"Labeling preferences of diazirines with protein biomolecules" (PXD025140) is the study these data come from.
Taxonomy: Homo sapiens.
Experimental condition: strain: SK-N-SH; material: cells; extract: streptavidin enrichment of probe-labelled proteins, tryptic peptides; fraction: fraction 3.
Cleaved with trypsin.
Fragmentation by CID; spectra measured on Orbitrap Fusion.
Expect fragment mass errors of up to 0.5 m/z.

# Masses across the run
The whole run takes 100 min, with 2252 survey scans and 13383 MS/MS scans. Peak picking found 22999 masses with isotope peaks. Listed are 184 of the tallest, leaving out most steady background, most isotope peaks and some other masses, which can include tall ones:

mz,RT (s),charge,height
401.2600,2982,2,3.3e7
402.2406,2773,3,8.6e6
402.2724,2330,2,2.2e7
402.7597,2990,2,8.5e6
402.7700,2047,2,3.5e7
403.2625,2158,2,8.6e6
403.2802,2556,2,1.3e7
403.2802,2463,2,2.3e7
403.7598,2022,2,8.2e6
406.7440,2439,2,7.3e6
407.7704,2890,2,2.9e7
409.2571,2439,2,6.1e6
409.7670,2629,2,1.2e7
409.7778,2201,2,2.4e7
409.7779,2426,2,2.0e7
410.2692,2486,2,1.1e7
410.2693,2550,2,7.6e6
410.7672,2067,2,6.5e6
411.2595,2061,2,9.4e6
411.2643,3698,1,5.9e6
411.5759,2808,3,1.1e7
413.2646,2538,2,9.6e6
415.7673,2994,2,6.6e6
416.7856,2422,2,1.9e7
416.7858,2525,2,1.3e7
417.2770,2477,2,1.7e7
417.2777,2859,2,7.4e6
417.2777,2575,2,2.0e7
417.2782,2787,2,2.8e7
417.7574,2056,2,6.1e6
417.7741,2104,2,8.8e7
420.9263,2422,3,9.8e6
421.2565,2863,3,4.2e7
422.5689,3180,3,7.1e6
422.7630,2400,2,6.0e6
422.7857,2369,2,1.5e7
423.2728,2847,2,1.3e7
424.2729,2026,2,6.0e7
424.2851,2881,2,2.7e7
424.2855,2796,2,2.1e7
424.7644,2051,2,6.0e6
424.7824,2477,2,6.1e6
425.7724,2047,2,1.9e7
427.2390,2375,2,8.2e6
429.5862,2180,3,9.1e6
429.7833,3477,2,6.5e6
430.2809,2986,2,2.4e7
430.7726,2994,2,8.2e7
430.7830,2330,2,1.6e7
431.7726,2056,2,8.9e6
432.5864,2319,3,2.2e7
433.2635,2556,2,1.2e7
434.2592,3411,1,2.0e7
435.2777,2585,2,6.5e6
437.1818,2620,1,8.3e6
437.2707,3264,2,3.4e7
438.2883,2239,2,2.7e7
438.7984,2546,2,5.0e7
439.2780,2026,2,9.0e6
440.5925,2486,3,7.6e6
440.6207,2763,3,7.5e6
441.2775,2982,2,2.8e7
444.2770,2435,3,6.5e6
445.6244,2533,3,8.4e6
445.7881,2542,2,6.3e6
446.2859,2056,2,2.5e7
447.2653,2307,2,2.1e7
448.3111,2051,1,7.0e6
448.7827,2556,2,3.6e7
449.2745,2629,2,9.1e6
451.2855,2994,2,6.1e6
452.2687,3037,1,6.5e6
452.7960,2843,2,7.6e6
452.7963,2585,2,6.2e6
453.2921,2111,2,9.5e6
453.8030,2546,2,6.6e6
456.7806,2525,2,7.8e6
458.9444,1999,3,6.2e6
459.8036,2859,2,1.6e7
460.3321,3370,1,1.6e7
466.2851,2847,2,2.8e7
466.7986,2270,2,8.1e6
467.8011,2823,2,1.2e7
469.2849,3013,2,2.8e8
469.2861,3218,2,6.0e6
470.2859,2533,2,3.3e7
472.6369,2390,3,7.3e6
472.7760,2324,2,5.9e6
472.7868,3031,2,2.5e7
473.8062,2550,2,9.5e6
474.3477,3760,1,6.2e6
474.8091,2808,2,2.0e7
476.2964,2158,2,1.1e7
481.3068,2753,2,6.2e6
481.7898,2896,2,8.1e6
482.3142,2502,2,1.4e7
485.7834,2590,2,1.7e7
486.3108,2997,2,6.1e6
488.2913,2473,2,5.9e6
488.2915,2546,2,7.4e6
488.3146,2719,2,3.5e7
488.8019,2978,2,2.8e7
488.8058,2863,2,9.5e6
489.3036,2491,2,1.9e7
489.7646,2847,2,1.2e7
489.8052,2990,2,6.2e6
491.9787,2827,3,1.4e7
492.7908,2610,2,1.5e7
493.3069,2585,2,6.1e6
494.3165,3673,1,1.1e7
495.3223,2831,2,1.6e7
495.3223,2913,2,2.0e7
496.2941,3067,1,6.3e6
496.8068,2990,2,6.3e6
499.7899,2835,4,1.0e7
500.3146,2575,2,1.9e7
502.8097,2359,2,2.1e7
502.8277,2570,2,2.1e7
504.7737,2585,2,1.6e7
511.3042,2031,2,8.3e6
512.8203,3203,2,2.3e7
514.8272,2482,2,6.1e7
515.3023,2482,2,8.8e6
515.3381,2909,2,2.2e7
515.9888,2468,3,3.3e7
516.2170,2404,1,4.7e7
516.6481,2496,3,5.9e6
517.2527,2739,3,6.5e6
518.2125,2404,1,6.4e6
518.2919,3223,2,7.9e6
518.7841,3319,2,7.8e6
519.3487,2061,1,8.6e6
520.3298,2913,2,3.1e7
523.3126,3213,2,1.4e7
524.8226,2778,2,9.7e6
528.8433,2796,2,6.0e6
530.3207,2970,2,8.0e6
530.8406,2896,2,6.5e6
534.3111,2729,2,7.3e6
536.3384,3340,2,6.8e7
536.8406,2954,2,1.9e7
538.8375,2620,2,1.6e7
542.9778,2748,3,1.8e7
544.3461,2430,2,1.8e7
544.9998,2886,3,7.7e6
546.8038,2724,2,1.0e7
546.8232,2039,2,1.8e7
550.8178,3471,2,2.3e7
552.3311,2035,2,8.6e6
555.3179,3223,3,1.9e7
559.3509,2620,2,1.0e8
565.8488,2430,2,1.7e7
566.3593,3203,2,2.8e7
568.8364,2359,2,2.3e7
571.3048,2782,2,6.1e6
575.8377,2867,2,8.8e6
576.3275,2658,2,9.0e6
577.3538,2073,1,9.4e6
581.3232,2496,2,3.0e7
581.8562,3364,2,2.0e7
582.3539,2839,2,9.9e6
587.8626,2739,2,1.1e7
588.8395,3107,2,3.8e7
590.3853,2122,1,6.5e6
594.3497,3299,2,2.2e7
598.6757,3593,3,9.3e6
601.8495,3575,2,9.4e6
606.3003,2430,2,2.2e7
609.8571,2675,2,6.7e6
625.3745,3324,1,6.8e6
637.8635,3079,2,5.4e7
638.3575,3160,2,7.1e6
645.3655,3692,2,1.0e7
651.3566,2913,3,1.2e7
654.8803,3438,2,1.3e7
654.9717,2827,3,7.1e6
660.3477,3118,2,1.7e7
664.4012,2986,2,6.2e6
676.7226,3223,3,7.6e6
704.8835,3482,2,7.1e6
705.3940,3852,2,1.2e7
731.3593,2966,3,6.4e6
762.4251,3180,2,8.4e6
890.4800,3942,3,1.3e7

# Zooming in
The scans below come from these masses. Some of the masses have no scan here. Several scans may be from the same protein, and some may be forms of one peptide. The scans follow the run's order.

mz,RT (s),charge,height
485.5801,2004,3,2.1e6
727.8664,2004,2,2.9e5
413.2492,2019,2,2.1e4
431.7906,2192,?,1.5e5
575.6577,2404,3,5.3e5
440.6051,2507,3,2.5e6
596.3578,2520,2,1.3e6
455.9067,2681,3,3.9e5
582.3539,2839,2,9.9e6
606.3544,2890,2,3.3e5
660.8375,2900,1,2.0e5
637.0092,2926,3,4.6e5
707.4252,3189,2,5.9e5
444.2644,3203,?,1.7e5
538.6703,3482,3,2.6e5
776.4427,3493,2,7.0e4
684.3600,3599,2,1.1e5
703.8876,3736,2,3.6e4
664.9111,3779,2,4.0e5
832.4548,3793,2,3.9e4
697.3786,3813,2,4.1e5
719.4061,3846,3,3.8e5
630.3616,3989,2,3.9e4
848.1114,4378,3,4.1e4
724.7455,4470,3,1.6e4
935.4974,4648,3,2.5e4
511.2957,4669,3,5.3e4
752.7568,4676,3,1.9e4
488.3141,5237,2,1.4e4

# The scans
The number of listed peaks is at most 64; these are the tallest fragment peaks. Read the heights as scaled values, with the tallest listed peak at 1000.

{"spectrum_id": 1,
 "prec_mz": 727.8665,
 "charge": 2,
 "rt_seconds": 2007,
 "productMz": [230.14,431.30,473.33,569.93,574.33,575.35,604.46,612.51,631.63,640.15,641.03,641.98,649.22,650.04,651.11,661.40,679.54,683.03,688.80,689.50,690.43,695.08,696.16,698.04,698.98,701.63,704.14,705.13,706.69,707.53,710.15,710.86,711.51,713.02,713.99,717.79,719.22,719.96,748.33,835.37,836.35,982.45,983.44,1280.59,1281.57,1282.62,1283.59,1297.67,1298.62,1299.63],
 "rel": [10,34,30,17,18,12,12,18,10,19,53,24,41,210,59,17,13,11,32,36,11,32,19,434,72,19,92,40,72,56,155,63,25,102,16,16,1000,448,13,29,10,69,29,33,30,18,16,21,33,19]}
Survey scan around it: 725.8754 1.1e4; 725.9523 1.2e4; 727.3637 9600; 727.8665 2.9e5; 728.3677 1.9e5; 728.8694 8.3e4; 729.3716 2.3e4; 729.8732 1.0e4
Best match: [+229.1629]-SRFSSSGGGGGGGR, fairly confident
Labelled peaks: 473.33 -> b2, 641.03 -> b13++, 689.50 -> b4-H2O, 719.22 -> parent-H2O++, 835.37 -> y11, 836.35 -> y11 M+1, 982.45 -> y12, 983.44 -> y12 M+1, 1280.59 -> b13, 1281.57 -> b13 M+1

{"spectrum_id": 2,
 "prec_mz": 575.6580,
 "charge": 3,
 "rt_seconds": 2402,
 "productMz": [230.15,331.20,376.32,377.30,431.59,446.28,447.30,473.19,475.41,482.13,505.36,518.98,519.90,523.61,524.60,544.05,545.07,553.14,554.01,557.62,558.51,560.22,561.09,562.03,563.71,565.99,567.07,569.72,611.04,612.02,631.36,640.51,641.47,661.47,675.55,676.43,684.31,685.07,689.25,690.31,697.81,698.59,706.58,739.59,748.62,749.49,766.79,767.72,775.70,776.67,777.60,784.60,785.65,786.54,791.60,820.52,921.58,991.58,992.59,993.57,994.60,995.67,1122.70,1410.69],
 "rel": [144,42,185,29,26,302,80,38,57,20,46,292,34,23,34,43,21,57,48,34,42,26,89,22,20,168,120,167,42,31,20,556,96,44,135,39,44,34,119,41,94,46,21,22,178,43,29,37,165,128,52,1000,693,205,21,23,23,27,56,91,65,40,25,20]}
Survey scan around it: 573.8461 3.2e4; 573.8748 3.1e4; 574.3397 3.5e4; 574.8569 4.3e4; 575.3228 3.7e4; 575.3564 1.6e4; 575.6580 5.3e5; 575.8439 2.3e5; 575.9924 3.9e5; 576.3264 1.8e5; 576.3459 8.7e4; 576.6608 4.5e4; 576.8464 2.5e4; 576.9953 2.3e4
Best match: [+229.1629]-TDGGESSK[+229.1629]EK[+229.1629], confident
Labelled peaks: 331.20 -> b1, 376.32 -> y1, 377.30 -> y1 M+1, 446.28 -> b2, 447.30 -> b2 M+1, 505.36 -> y2, 518.98 -> y5++, 560.22 -> b4, 569.72 -> parent-H2O+++, 611.04 -> b8++, 640.51 -> y8++, 675.55 -> b9++, 697.81 -> y9++

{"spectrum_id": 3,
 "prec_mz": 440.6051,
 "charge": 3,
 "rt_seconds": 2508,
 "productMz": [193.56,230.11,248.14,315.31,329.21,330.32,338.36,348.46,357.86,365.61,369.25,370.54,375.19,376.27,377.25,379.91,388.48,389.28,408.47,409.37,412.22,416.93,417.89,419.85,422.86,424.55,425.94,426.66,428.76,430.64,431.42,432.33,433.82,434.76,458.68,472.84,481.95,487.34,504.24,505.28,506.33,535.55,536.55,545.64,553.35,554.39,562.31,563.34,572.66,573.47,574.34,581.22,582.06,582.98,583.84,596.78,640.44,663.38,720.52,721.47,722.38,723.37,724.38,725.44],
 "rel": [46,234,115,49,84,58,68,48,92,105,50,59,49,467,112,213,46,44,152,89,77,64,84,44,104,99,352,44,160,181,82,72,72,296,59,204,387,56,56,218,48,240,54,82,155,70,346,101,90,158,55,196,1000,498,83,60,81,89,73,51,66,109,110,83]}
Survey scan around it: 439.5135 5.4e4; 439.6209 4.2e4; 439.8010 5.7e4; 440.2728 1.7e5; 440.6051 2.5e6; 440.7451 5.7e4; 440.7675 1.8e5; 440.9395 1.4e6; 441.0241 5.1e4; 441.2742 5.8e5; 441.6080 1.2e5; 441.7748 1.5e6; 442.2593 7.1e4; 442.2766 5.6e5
Best match: [+229.1629]-RALSTGEK[+229.1629], confident
Labelled peaks: 329.21 -> b4++, 376.27 -> y1, 377.25 -> y1 M+1, 379.91 -> b5++, 408.47 -> b6++, 434.76 -> parent-H2O+++, 472.84 -> b7++, 487.34 -> y2-H2O, 505.28 -> y2, 506.33 -> y2 M+1, 553.35 -> b3-NH3, 554.39 -> b3-NH3 M+1, 562.31 -> y3, 563.34 -> y3 M+1, 663.38 -> y4

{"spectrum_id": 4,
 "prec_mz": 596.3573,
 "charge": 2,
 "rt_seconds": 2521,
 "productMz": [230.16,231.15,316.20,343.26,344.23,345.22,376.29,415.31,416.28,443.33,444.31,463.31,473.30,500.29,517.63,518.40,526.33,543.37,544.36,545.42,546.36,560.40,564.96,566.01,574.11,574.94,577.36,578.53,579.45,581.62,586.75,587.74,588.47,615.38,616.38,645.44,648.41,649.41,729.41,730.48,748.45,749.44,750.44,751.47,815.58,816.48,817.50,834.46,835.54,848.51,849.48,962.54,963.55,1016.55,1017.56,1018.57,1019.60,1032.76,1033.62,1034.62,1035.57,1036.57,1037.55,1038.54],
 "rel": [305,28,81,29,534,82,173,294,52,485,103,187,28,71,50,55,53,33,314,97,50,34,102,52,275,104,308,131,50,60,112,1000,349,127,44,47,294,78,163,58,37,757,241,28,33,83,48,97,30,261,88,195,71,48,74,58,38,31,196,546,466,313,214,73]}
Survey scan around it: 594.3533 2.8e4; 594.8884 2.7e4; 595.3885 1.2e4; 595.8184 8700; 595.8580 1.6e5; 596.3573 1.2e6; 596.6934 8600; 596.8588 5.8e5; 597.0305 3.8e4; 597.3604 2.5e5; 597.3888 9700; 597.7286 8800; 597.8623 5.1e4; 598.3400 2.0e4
Best match: [+229.1629]-NVTANSK[+229.1629], confident
Labelled peaks: 316.20 -> a1, 344.23 -> b1, 376.29 -> y1, 415.31 -> a2, 443.33 -> b2, 444.31 -> b2 M+1, 463.31 -> y2, 526.33 -> b3-H2O, 544.36 -> b3, 545.42 -> b3 M+1, 560.40 -> y3-NH3, 577.36 -> y3, 578.53 -> y3 M+1, 587.74 -> parent-H2O++, 615.38 -> b4, 616.38 -> b4 M+1, 648.41 -> y4, 649.41 -> y4 M+1, 729.41 -> b5, 730.48 -> b5 M+1, 749.44 -> y5, 750.44 -> y5 M+1, 816.48 -> b6, 817.50 -> b6 M+1, 848.51 -> y6, 849.48 -> y6 M+1

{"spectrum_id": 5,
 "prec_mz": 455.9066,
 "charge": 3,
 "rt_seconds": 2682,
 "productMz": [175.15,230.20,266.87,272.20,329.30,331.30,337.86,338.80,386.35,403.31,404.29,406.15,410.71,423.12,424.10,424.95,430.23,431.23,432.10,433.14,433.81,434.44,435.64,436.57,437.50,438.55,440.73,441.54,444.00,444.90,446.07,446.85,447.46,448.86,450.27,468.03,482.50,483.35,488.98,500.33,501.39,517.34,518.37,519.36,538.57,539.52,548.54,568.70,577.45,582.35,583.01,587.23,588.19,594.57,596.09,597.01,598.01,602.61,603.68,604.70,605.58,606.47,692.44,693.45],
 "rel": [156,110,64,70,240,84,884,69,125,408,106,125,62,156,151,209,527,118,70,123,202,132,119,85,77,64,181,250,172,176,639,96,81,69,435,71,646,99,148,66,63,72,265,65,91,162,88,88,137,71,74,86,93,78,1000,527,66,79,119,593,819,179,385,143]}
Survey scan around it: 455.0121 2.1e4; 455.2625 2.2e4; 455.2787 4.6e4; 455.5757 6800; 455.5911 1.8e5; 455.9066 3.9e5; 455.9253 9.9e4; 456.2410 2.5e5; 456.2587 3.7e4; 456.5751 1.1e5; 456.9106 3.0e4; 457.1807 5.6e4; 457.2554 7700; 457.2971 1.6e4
Best match: [+229.1629]-TVFDRDNNR, confident
Labelled peaks: 175.15 -> y1, 272.20 -> y2-NH3, 331.30 -> b1, 337.86 -> y5++, 403.31 -> y3, 404.29 -> y3 M+1, 424.95 -> b5++, 430.23 -> b2, 431.23 -> b2 M+1, 450.27 -> parent-H2O+++, 482.50 -> b6++, 518.37 -> y4 or y8++, 539.52 -> b7++, 577.45 -> b3, 692.44 -> b4, 693.45 -> b4 M+1

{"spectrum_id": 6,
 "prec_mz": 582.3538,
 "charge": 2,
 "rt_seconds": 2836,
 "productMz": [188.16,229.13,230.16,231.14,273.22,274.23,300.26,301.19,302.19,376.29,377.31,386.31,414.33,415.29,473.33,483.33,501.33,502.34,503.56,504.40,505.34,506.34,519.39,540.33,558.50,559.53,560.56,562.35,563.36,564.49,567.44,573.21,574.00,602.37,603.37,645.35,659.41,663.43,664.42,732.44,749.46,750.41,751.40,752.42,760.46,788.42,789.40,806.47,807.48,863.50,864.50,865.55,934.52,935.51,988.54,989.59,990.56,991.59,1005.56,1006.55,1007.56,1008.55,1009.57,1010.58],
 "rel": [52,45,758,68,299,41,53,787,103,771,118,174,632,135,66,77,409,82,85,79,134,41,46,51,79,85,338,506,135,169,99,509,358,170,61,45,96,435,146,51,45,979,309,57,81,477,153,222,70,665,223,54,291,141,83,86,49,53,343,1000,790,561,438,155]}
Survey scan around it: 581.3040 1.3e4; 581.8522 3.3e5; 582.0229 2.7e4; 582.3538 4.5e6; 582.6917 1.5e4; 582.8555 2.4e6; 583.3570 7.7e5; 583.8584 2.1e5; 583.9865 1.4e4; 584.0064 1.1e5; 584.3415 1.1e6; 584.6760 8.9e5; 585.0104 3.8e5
Compared with scan 3, the neutral mass is about 156.10 Da lighter. Shared peaks include that scan's y1, y2, y3 and y4.
Best match: [+229.1629]-ALSTGEK[+229.1629], confident
Labelled peaks: 273.22 -> a1, 301.19 -> b1, 376.29 -> y1, 377.31 -> y1 M+1, 386.31 -> a2, 414.33 -> b2, 415.29 -> b2 M+1, 473.33 -> a3, 483.33 -> b3-H2O, 501.33 -> b3, 502.34 -> b3 M+1, 505.34 -> y2, 506.34 -> y2 M+1, 562.35 -> y3, 563.36 -> y3 M+1, 573.21 -> parent-H2O++, 602.37 -> b4, 603.37 -> b4 M+1, 645.35 -> y4-H2O, 659.41 -> b5, 663.43 -> y4, 664.42 -> y4 M+1, 732.44 -> y5-H2O, 750.41 -> y5, 751.40 -> y5 M+1, 760.46 -> a6, 788.42 -> b6, 789.40 -> b6 M+1, 863.50 -> y6, 864.50 -> y6 M+1

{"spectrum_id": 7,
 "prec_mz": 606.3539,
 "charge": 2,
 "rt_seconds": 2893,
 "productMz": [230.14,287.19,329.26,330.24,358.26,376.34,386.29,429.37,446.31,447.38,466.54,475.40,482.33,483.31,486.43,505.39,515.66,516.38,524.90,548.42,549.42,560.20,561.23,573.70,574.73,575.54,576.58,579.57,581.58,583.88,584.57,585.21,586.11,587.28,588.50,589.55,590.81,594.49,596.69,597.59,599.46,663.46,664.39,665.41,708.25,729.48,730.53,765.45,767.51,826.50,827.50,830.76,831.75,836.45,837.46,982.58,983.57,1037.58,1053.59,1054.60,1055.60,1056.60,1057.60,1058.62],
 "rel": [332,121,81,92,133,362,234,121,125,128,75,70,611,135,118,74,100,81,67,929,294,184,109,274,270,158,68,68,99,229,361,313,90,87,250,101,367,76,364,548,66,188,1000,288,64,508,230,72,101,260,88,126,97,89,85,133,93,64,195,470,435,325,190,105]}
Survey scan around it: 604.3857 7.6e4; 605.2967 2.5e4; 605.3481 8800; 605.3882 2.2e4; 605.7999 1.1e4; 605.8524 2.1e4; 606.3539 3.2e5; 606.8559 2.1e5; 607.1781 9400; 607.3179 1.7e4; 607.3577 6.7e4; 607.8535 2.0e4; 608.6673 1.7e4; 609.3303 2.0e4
Best match: [+229.1629]-GVYDTAK[+229.1629], confident
Labelled peaks: 287.19 -> b1, 358.26 -> a2 or y1-H2O, 376.34 -> y1, 386.29 -> b2, 429.37 -> y2-H2O, 447.38 -> y2, 548.42 -> y3, 597.59 -> parent-H2O++, 663.46 -> y4, 664.39 -> b4, 665.41 -> b4 M+1, 765.45 -> b5, 826.50 -> y5, 827.50 -> y5 M+1, 836.45 -> b6

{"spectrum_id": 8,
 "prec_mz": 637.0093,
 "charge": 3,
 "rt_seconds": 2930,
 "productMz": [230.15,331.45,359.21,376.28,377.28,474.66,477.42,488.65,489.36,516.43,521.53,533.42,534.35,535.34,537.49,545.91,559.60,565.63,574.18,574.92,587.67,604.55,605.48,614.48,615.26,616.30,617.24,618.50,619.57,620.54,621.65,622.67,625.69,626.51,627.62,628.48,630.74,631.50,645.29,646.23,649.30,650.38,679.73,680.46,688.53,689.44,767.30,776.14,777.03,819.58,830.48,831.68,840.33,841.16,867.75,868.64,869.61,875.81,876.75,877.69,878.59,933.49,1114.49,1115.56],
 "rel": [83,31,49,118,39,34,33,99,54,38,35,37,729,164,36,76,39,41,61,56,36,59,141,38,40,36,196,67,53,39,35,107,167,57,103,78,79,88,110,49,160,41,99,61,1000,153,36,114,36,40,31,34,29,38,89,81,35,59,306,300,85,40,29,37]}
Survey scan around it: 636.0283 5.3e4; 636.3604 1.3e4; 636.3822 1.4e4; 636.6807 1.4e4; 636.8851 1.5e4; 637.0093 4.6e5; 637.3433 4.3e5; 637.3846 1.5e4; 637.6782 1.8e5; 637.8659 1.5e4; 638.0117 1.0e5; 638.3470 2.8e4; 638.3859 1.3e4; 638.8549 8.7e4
Best match: [+229.1629]-EFRGQENGLDGTK[+229.1629], confident
Labelled peaks: 376.28 -> y1, 377.28 -> y1 M+1, 477.42 -> y2, 488.65 -> b6++, 516.43 -> y3-H2O, 534.35 -> y3, 535.34 -> y3 M+1, 545.91 -> b7++, 645.29 -> b3-NH3, 646.23 -> b3-NH3 M+1, 649.30 -> y4, 650.38 -> y4 M+1, 679.73 -> b10-H2O++ or b10-NH3++, 688.53 -> b10++, 776.14 -> y12++, 819.58 -> y6, 830.48 -> b5-NH3, 933.49 -> y7

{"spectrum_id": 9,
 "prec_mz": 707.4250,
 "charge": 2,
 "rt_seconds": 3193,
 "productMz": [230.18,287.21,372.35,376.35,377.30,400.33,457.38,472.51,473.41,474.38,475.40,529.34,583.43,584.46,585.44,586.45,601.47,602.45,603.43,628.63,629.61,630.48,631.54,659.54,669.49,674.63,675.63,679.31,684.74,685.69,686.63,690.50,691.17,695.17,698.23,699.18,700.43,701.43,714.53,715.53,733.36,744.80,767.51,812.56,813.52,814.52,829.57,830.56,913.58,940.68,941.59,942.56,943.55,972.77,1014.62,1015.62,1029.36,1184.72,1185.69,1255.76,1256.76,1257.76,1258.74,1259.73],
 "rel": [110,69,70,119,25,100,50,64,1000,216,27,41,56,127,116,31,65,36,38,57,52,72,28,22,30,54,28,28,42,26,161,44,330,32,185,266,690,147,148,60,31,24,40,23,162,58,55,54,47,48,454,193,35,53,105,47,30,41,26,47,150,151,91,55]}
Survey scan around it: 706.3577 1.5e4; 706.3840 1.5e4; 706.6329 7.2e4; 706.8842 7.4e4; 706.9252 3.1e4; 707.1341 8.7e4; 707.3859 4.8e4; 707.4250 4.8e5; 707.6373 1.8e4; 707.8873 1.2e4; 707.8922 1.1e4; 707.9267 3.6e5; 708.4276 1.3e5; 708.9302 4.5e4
Best match: [+229.1629]-GIGQDIQPK[+229.1629], confident
Labelled peaks: 287.21 -> b1, 372.35 -> a2, 376.35 -> y1, 377.30 -> y1 M+1, 400.33 -> b2, 457.38 -> b3, 473.41 -> y2, 474.38 -> y2 M+1, 583.43 -> y3-H2O, 584.46 -> y3-NH3, 585.44 -> b4, 586.45 -> b4 M+1, 601.47 -> y3, 698.23 -> parent-H2O++, 700.43 -> b5, 701.43 -> b5 M+1, 714.53 -> y4, 715.53 -> y4 M+1, 812.56 -> y5-NH3, 813.52 -> b6, 814.52 -> b6 M+1, 829.57 -> y5, 913.58 -> a7, 940.68 -> y6-NH3, 941.59 -> b7, 942.56 -> b7 M+1, 1014.62 -> y7, 1015.62 -> y7 M+1

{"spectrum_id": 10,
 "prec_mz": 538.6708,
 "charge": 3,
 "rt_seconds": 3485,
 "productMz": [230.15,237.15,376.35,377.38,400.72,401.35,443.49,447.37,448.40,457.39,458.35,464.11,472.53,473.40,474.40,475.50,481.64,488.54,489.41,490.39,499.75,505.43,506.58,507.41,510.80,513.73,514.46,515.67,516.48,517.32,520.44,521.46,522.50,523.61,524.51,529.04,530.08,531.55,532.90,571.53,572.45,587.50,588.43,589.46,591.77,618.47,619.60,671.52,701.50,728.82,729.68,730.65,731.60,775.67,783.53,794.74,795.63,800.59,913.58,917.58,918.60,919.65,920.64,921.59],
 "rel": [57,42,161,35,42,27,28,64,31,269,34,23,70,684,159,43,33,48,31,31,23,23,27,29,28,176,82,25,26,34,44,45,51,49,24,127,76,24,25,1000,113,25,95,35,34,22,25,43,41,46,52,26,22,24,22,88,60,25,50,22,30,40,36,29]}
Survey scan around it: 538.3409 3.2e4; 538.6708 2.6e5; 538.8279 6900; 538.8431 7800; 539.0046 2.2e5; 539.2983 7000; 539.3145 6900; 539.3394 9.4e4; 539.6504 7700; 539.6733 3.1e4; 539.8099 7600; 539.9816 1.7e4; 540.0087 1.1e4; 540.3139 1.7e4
Best match: [+229.1629]-GLLRIMMPPK[+229.1629], fairly confident
Labelled peaks: 376.35 -> y1, 377.38 -> y1 M+1, 457.39 -> b6++, 473.40 -> y2, 474.40 -> y2 M+1, 513.73 -> b7-H2O++ or b3, 571.53 -> b8++, 701.50 -> y4, 913.58 -> b6

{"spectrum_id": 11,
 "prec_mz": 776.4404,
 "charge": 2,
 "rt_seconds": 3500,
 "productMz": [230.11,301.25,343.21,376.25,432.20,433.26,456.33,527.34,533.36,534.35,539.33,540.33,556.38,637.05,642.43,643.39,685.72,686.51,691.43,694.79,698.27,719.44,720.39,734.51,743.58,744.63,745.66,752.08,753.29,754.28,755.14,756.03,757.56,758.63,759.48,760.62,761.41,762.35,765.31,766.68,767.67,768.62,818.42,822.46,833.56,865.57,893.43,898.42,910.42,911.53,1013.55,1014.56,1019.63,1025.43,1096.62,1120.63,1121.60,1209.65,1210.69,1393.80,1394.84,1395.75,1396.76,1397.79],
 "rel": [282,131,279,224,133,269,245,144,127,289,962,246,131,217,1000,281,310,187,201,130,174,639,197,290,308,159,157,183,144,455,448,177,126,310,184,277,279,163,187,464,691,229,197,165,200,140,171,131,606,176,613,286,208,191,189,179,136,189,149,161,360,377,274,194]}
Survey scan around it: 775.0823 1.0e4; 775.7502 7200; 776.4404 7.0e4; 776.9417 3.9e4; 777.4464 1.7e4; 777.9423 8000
Best match: [+229.1629]-AMTGEVSLTGK[+229.1629], confident
Labelled peaks: 301.25 -> b1, 376.25 -> y1, 432.20 -> b2, 433.26 -> y2, 533.36 -> b3, 534.35 -> y3, 719.44 -> b5, 720.39 -> b5 M+1, 734.51 -> y5, 767.67 -> parent-H2O++, 818.42 -> b6, 833.56 -> y6, 1019.63 -> y8, 1120.63 -> y9, 1121.60 -> y9 M+1

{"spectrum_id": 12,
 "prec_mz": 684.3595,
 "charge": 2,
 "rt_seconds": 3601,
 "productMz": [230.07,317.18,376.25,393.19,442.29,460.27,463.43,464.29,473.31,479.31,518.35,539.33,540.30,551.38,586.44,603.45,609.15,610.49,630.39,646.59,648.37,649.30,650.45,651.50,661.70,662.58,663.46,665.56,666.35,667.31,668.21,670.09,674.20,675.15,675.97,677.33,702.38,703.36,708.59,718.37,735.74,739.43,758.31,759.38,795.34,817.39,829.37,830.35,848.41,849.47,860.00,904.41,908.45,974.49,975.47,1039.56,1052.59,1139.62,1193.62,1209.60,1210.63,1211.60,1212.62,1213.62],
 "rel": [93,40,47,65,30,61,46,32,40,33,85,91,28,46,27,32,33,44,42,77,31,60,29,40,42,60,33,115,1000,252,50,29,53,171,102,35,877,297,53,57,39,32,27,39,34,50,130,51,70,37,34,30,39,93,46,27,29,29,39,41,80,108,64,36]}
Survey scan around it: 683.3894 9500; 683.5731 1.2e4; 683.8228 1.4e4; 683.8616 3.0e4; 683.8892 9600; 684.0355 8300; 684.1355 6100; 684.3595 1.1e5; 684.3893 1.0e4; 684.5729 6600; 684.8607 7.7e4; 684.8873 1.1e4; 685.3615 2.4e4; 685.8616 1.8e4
Best match: [+229.1629]-SFSDYPPLGR, confident
Labelled peaks: 317.18 -> b1, 442.29 -> y4, 539.33 -> y5, 540.30 -> y5 M+1, 551.38 -> b3, 648.37 -> b4-H2O, 666.35 -> b4, 667.31 -> b4 M+1, 675.15 -> parent-H2O++, 702.38 -> y6, 703.36 -> y6 M+1, 817.39 -> y7, 829.37 -> b5, 830.35 -> b5 M+1, 904.41 -> y8, 908.45 -> b6-H2O, 1193.62 -> b9

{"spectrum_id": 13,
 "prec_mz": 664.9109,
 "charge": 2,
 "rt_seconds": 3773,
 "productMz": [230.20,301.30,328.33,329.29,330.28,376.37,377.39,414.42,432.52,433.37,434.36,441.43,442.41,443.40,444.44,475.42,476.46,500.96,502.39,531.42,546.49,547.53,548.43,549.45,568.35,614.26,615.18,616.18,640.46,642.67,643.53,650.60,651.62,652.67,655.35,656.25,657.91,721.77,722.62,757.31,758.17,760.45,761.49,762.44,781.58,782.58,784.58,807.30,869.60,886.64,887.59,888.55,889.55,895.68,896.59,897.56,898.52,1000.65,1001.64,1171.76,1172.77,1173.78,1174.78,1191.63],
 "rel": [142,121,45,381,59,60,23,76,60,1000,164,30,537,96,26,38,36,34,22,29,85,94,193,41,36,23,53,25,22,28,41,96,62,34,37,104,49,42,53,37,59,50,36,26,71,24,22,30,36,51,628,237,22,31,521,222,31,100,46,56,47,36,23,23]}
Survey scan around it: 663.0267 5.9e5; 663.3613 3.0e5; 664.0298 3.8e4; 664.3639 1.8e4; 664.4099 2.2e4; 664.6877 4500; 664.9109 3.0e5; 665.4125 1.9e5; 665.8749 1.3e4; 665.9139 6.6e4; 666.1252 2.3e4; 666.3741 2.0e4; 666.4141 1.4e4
Best match: [+229.1629]-VLDEPIGK[+229.1629], fairly confident
Labelled peaks: 301.30 -> a1, 329.29 -> b1, 376.37 -> y1, 414.42 -> a2, 433.37 -> y2, 434.36 -> y2 M+1, 442.41 -> b2, 443.40 -> b2 M+1, 500.96 -> y7++, 546.49 -> y3, 643.53 -> y4, 656.25 -> parent-H2O++, 869.60 -> y6-H2O, 887.59 -> y6, 888.55 -> y6 M+1, 896.59 -> b6, 897.56 -> b6 M+1, 1000.65 -> y7, 1001.64 -> y7 M+1

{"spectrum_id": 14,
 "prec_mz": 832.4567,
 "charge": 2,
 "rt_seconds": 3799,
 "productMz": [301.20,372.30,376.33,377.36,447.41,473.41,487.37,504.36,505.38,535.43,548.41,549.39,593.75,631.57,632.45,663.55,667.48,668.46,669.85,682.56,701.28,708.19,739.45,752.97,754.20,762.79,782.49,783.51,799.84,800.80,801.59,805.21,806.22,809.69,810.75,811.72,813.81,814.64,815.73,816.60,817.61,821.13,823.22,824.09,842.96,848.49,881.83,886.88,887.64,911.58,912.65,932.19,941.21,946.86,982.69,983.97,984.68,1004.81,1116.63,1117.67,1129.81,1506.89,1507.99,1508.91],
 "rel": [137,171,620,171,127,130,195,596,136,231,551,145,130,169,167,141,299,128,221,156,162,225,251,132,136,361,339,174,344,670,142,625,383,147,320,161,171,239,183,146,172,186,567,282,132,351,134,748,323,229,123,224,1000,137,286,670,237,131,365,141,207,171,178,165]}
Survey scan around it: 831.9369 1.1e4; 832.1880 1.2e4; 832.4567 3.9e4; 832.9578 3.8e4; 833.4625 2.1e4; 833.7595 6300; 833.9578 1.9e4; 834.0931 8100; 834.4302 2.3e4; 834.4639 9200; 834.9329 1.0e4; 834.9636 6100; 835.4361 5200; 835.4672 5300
Against scan 7, the neutral mass is about 452.21 Da heavier. The peaks in common include that scan's y1, y2, y3 and y4. Moved by the same mass: that scan's b1 to 739.45 (b5 here), b4 to 1116.63 (b8 here).
Best match: [+229.1629]-AAYFGVYDTAK[+229.1629], confident
Labelled peaks: 301.20 -> b1, 372.30 -> b2, 376.33 -> y1, 377.36 -> y1 M+1, 447.41 -> y2, 535.43 -> b3, 548.41 -> y3, 549.39 -> y3 M+1, 663.55 -> y4, 682.56 -> b4 or y10++, 739.45 -> b5, 823.22 -> parent-H2O++, 982.69 -> y7, 1116.63 -> b8, 1117.67 -> b8 M+1, 1129.81 -> y8

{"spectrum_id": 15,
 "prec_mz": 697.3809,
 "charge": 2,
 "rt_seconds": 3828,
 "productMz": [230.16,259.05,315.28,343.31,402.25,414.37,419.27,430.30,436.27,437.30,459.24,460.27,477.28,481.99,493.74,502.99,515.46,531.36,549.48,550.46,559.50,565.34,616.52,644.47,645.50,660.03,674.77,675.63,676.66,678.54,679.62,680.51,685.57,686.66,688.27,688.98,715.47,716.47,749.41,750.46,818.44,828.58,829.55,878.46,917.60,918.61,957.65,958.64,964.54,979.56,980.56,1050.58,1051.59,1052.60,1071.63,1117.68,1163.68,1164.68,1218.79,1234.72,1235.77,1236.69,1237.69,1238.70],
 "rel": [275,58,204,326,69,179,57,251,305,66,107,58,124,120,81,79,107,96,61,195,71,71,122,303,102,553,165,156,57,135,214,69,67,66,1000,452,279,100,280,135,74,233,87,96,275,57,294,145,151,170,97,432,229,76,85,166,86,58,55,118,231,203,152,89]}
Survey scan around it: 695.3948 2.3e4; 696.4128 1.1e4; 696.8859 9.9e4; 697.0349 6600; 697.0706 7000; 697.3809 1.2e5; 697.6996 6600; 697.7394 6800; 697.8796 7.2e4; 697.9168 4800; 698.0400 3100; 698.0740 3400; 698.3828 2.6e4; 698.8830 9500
Best match: [+229.1629]-IATEAIENFR at M+1, fairly confident
Labelled peaks: 315.28 -> a1, 343.31 -> b1, 414.37 -> b2, 419.27 -> y3-NH3, 436.27 -> y3, 437.30 -> y3 M+1, 515.46 -> b3, 565.34 -> y4, 616.52 -> a4, 644.47 -> b4, 645.50 -> b4 M+1, 678.54 -> y5, 688.27 -> parent-H2O++, 715.47 -> b5, 716.47 -> b5 M+1, 749.41 -> y6, 750.46 -> y6 M+1, 828.58 -> b6, 829.55 -> b6 M+1, 878.46 -> y7, 957.65 -> b7, 958.64 -> b7 M+1, 979.56 -> y8, 980.56 -> y8 M+1, 1050.58 -> y9, 1051.59 -> y9 M+1, 1071.63 -> b8, 1218.79 -> b9

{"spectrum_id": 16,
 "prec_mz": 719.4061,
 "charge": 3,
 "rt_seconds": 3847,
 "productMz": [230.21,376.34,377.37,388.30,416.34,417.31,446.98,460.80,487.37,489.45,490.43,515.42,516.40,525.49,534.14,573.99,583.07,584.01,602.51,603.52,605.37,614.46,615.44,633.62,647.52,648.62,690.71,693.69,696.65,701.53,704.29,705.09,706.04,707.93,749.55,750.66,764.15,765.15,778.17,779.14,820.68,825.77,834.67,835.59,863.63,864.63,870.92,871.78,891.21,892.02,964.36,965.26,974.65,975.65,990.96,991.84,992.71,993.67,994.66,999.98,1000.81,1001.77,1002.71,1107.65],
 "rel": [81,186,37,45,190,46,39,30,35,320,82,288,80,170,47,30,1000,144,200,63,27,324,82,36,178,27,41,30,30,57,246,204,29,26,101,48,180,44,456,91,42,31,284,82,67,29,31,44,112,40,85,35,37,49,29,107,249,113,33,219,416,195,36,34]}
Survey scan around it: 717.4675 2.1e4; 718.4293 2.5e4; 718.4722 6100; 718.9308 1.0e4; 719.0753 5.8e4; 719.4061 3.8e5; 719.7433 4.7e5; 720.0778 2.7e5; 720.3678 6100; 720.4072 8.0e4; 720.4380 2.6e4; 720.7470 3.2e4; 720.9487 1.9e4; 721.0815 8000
Best match: [+229.1629]-GEK[+229.1629]FEDENFILK[+229.1629], confident
Labelled peaks: 376.34 -> y1, 377.37 -> y1 M+1, 388.30 -> a2, 416.34 -> b2, 417.31 -> b2 M+1, 460.80 -> b4++, 489.45 -> y2, 490.43 -> y2 M+1, 525.49 -> b5++, 583.07 -> b6++, 602.51 -> y3, 603.52 -> y3 M+1, 647.52 -> b7++, 704.29 -> b8++, 749.55 -> y4, 750.66 -> y4 M+1, 778.17 -> b9++, 834.67 -> b10++, 863.63 -> y5, 864.63 -> y5 M+1, 891.21 -> b11++, 974.65 -> y6-H2O, 975.65 -> y6-NH3, 992.71 -> y6, 993.67 -> y6 M+1, 1107.65 -> y7

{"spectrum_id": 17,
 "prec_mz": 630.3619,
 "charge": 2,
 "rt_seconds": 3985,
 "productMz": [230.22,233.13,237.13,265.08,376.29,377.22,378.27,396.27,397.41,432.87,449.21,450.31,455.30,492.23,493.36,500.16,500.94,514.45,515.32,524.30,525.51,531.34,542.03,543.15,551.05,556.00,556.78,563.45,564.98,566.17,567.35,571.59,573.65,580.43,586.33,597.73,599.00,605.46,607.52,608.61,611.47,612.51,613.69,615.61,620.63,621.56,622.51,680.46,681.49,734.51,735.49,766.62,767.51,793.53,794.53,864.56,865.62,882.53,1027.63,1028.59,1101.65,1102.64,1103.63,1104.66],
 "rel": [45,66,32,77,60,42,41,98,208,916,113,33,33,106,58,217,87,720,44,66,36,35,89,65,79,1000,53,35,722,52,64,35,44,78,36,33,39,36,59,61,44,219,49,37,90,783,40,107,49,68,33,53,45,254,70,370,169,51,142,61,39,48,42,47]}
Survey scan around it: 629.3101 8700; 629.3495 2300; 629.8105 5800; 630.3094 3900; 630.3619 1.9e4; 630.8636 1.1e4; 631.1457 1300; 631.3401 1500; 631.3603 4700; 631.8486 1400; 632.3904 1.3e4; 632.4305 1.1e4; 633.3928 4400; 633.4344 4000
Best match: [+229.1629]-EHALLAYTL, confident
Labelled peaks: 233.13 -> y2, 396.27 -> y3, 397.41 -> b5++, 432.87 -> b6++, 449.21 -> y4-H2O, 450.31 -> y4-H2O M+1, 514.45 -> b7++, 556.00 -> b8-H2O++, 564.98 -> b8++, 567.35 -> b3, 580.43 -> y5, 621.56 -> parent-H2O++, 680.46 -> b4, 681.49 -> b4 M+1, 793.53 -> b5, 794.53 -> b5 M+1, 864.56 -> b6, 865.62 -> b6 M+1, 1027.63 -> b7, 1028.59 -> b7 M+1

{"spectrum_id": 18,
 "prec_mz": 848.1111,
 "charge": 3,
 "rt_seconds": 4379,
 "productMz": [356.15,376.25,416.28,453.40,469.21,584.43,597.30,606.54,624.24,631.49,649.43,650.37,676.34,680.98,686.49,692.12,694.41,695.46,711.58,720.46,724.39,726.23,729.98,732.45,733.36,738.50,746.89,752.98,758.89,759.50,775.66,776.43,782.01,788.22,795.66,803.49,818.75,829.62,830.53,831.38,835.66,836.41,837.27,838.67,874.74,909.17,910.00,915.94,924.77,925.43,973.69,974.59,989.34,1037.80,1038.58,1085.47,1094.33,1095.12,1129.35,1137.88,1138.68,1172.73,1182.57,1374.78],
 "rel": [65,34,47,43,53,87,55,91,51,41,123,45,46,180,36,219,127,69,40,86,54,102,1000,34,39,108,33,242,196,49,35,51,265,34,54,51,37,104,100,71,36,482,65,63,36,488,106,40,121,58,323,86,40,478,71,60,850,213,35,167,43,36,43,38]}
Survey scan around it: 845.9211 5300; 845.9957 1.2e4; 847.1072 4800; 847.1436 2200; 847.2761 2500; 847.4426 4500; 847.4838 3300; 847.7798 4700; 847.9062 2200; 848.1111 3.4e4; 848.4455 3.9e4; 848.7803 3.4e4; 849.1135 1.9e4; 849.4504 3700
Best match: [+229.1629]-SK[+229.1629]ELTTEIDNNIEQISSY, confident
Labelled peaks: 356.15 -> y3, 469.21 -> y4, 597.30 -> y5, 680.98 -> b8++, 726.23 -> y6, 738.50 -> b9++, 775.66 -> a3, 795.66 -> b10++, 803.49 -> b3, 909.17 -> b12++, 973.69 -> b13++, 1037.80 -> b14++, 1094.33 -> b15++, 1137.88 -> b16++, 1182.57 -> y10

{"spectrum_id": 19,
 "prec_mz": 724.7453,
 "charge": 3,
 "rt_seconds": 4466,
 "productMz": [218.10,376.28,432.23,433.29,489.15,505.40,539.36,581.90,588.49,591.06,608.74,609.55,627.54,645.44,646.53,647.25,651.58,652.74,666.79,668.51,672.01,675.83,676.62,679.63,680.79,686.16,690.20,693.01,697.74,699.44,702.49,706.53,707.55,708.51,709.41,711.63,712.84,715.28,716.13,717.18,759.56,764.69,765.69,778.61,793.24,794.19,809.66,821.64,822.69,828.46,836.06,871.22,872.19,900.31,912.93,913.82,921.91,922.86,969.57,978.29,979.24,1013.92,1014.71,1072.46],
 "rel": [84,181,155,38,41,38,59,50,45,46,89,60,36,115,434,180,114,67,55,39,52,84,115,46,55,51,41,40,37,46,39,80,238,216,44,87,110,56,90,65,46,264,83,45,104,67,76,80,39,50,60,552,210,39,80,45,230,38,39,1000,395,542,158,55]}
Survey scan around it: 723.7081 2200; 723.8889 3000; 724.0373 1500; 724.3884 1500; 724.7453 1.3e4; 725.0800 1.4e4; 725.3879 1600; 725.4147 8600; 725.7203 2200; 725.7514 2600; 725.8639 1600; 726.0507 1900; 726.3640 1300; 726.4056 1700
Best match: [+229.1629]-NDEELNK[+229.1629]LLGGVTIAQ, confident
Labelled peaks: 218.10 -> y2, 432.23 -> y4, 433.29 -> y4 M+1, 645.44 -> y7, 651.58 -> b7++, 672.01 -> y11++, 764.69 -> b9++, 793.24 -> y13++ or b10++, 821.64 -> b11++, 871.22 -> b12++, 912.93 -> b13-H2O++ or b13-NH3++, 921.91 -> b13++, 978.29 -> b14++, 1013.92 -> b15++

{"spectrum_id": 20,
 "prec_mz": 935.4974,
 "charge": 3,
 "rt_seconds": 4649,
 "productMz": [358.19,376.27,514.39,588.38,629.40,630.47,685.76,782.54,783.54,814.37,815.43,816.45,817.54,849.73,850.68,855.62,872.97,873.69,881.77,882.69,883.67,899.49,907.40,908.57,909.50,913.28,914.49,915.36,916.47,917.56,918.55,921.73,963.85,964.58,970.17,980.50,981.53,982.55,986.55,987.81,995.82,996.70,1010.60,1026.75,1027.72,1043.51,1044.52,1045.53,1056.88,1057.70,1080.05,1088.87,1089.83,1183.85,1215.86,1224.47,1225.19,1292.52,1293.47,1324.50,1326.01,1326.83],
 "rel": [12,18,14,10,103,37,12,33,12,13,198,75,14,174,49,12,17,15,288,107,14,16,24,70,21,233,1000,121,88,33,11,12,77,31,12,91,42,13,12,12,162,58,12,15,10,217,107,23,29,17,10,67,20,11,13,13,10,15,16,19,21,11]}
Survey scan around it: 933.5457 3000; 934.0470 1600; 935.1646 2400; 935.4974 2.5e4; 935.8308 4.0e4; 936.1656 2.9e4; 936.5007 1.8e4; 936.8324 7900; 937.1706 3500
Best match: [+229.1629]-QGVDADIN[+0.9840]GLRQVLDNLTM[+15.9949]EK[+229.1629], confident
Labelled peaks: 629.40 -> b4, 630.47 -> b4 M+1, 815.43 -> b6, 816.45 -> b6 M+1, 881.77 -> y13++, 913.28 -> b15++, 980.50 -> y6, 981.53 -> y6 M+1, 995.82 -> y15++, 1043.51 -> b8, 1044.52 -> b8 M+1, 1088.87 -> y17++

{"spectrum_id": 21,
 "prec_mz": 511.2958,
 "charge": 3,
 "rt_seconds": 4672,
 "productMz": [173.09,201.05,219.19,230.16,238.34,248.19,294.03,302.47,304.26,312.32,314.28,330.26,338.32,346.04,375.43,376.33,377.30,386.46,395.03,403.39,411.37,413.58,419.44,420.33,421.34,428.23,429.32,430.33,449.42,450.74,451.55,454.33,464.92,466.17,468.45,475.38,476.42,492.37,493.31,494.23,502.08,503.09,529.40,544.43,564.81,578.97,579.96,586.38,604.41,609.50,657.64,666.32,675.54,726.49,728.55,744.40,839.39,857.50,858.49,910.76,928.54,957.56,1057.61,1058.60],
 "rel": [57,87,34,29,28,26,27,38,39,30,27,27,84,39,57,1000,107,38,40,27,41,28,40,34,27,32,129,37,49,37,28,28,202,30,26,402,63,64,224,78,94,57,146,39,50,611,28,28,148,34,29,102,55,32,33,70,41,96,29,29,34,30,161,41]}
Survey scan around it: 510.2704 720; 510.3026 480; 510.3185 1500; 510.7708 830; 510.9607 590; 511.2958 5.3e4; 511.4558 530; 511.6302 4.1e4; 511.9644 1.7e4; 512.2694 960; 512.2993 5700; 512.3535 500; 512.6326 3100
Best match: [+229.1629]-DENAGVLEVK[+229.1629], tentative
Labelled peaks: 376.33 -> y1, 377.30 -> y1 M+1, 464.92 -> b7++, 475.38 -> y2, 476.42 -> y2 M+1, 529.40 -> b8++, 578.97 -> b9++, 604.41 -> y3, 928.54 -> b7, 1057.61 -> b8

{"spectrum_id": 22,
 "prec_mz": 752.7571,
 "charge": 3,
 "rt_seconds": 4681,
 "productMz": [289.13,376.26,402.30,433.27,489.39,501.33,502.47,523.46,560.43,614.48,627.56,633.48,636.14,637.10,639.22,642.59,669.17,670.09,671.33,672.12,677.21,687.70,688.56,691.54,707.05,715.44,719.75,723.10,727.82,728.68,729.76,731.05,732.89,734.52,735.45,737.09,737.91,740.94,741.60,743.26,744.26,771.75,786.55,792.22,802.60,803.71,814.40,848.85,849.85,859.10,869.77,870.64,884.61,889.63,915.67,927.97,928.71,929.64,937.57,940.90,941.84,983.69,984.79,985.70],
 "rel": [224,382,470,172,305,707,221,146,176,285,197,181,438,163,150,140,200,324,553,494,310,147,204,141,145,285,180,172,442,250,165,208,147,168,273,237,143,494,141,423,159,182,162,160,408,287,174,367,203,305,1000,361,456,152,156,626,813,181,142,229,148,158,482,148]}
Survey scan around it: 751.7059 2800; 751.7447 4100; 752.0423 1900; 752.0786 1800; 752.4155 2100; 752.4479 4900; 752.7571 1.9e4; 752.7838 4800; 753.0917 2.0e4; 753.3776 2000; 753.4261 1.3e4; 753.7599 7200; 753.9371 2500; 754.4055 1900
Best match: [+229.1629]-VIIAEDVDGEALSTLVLNR, fairly confident
Labelled peaks: 289.13 -> y2, 402.30 -> y3, 501.33 -> y4, 502.47 -> y4 M+1, 614.48 -> y5, 636.14 -> b10++, 671.33 -> b11++, 715.44 -> y6, 727.82 -> b12++, 771.75 -> b13++, 802.60 -> y7, 869.77 -> b15-H2O++, 915.67 -> y8, 927.97 -> b16++, 984.79 -> b17++

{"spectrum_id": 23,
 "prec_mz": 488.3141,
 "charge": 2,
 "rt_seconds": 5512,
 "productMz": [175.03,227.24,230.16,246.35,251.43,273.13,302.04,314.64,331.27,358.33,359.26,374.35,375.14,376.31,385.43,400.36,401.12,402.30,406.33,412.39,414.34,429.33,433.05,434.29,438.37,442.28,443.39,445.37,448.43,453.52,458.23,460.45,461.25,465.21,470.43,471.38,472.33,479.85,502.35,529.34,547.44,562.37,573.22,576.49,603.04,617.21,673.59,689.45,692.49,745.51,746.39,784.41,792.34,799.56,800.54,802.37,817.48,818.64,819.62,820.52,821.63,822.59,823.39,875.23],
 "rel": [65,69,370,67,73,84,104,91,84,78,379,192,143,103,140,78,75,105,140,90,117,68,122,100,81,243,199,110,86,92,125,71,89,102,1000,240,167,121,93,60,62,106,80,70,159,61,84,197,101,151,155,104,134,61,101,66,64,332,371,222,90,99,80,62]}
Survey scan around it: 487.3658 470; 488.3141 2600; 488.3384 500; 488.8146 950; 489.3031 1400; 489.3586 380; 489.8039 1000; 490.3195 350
Best match: no reliable match

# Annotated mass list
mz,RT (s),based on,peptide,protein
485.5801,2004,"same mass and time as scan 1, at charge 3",[+229.1629]-SRFSSSGGGGGGGR,"KRT9 (or a close relative), a contaminant"
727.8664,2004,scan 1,[+229.1629]-SRFSSSGGGGGGGR,"KRT9 (or a close relative), a contaminant"
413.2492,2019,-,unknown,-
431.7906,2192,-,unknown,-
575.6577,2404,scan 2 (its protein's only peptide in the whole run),[+229.1629]-TDGGESSK[+229.1629]EK[+229.1629],DDX46 (rests on one peptide)
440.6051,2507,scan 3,[+229.1629]-RALSTGEK[+229.1629],PPIA (or a close relative)
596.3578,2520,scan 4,[+229.1629]-NVTANSK[+229.1629],LDHA
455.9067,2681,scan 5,[+229.1629]-TVFDRDNNR,CTSD
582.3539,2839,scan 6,[+229.1629]-ALSTGEK[+229.1629],PPIA (or a close relative)
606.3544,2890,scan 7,[+229.1629]-GVYDTAK[+229.1629],SLC25A6 (or a close relative)
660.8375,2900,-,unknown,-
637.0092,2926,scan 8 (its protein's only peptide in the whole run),[+229.1629]-EFRGQENGLDGTK[+229.1629],UBAP2L (rests on one peptide)
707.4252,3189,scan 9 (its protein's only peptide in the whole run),[+229.1629]-GIGQDIQPK[+229.1629],RPL7A (rests on one peptide)
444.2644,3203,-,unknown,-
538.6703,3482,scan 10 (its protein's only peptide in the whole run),[+229.1629]-GLLRIMMPPK[+229.1629],HS2ST1 (rests on one peptide)
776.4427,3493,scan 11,[+229.1629]-AMTGEVSLTGK[+229.1629],LONP1
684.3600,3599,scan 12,[+229.1629]-SFSDYPPLGR,EEF1A1 (or a close relative)
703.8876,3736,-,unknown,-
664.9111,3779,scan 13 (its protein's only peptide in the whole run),[+229.1629]-VLDEPIGK[+229.1629],CLIP1 (rests on one peptide)
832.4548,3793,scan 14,[+229.1629]-AAYFGVYDTAK[+229.1629],SLC25A6 (or a close relative)
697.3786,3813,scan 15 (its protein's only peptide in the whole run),[+229.1629]-IATEAIENFR at M+1,ABCB1 (rests on one peptide)
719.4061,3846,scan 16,[+229.1629]-GEK[+229.1629]FEDENFILK[+229.1629],PPIA
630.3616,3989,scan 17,[+229.1629]-EHALLAYTL,EEF1A1 (or a close relative)
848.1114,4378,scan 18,[+229.1629]-SK[+229.1629]ELTTEIDNNIEQISSY,"KRT10 (or a close relative), a contaminant"
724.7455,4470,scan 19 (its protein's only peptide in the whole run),[+229.1629]-NDEELNK[+229.1629]LLGGVTIAQ,H2AX (or a close relative) (rests on one peptide)
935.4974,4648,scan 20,[+229.1629]-QGVDADIN[+0.9840]GLRQVLDNLTM[+15.9949]EK[+229.1629],"KRT9 (or a close relative), a contaminant"
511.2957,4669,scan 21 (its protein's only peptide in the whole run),[+229.1629]-DENAGVLEVK[+229.1629] (uncertain),"ZNHIT6, if the peptide is right (rests on one peptide)"
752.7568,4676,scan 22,[+229.1629]-VIIAEDVDGEALSTLVLNR,HSPD1
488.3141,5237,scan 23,unknown,-

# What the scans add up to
- Scans 1 and 20: 2 peptides of Keratin, type I cytoskeletal 9 (KRT9, P35527), a common contaminant. These scans cover residues 33-46 and 251-271 of its 623 residues.
- Scans 3, 6 and 16: 3 peptides of Peptidyl-prolyl cis-trans isomerase A (PPIA, P62937). These scans cover residues 37-44 and 80-91 of its 165 residues. 2 of the peptides could also come from a close relative.
- Scans 7 and 14: 2 peptides of ADP/ATP translocase 3 (SLC25A6, P12236). These scans cover residues 189-199 of its 298 residues. Each could also come from a close relative.
- Scans 12 and 17: 2 peptides of Elongation factor 1-alpha 1 (EEF1A1, P68104). These scans cover residues 135-143 and 414-423 of its 462 residues. Each could also come from a close relative.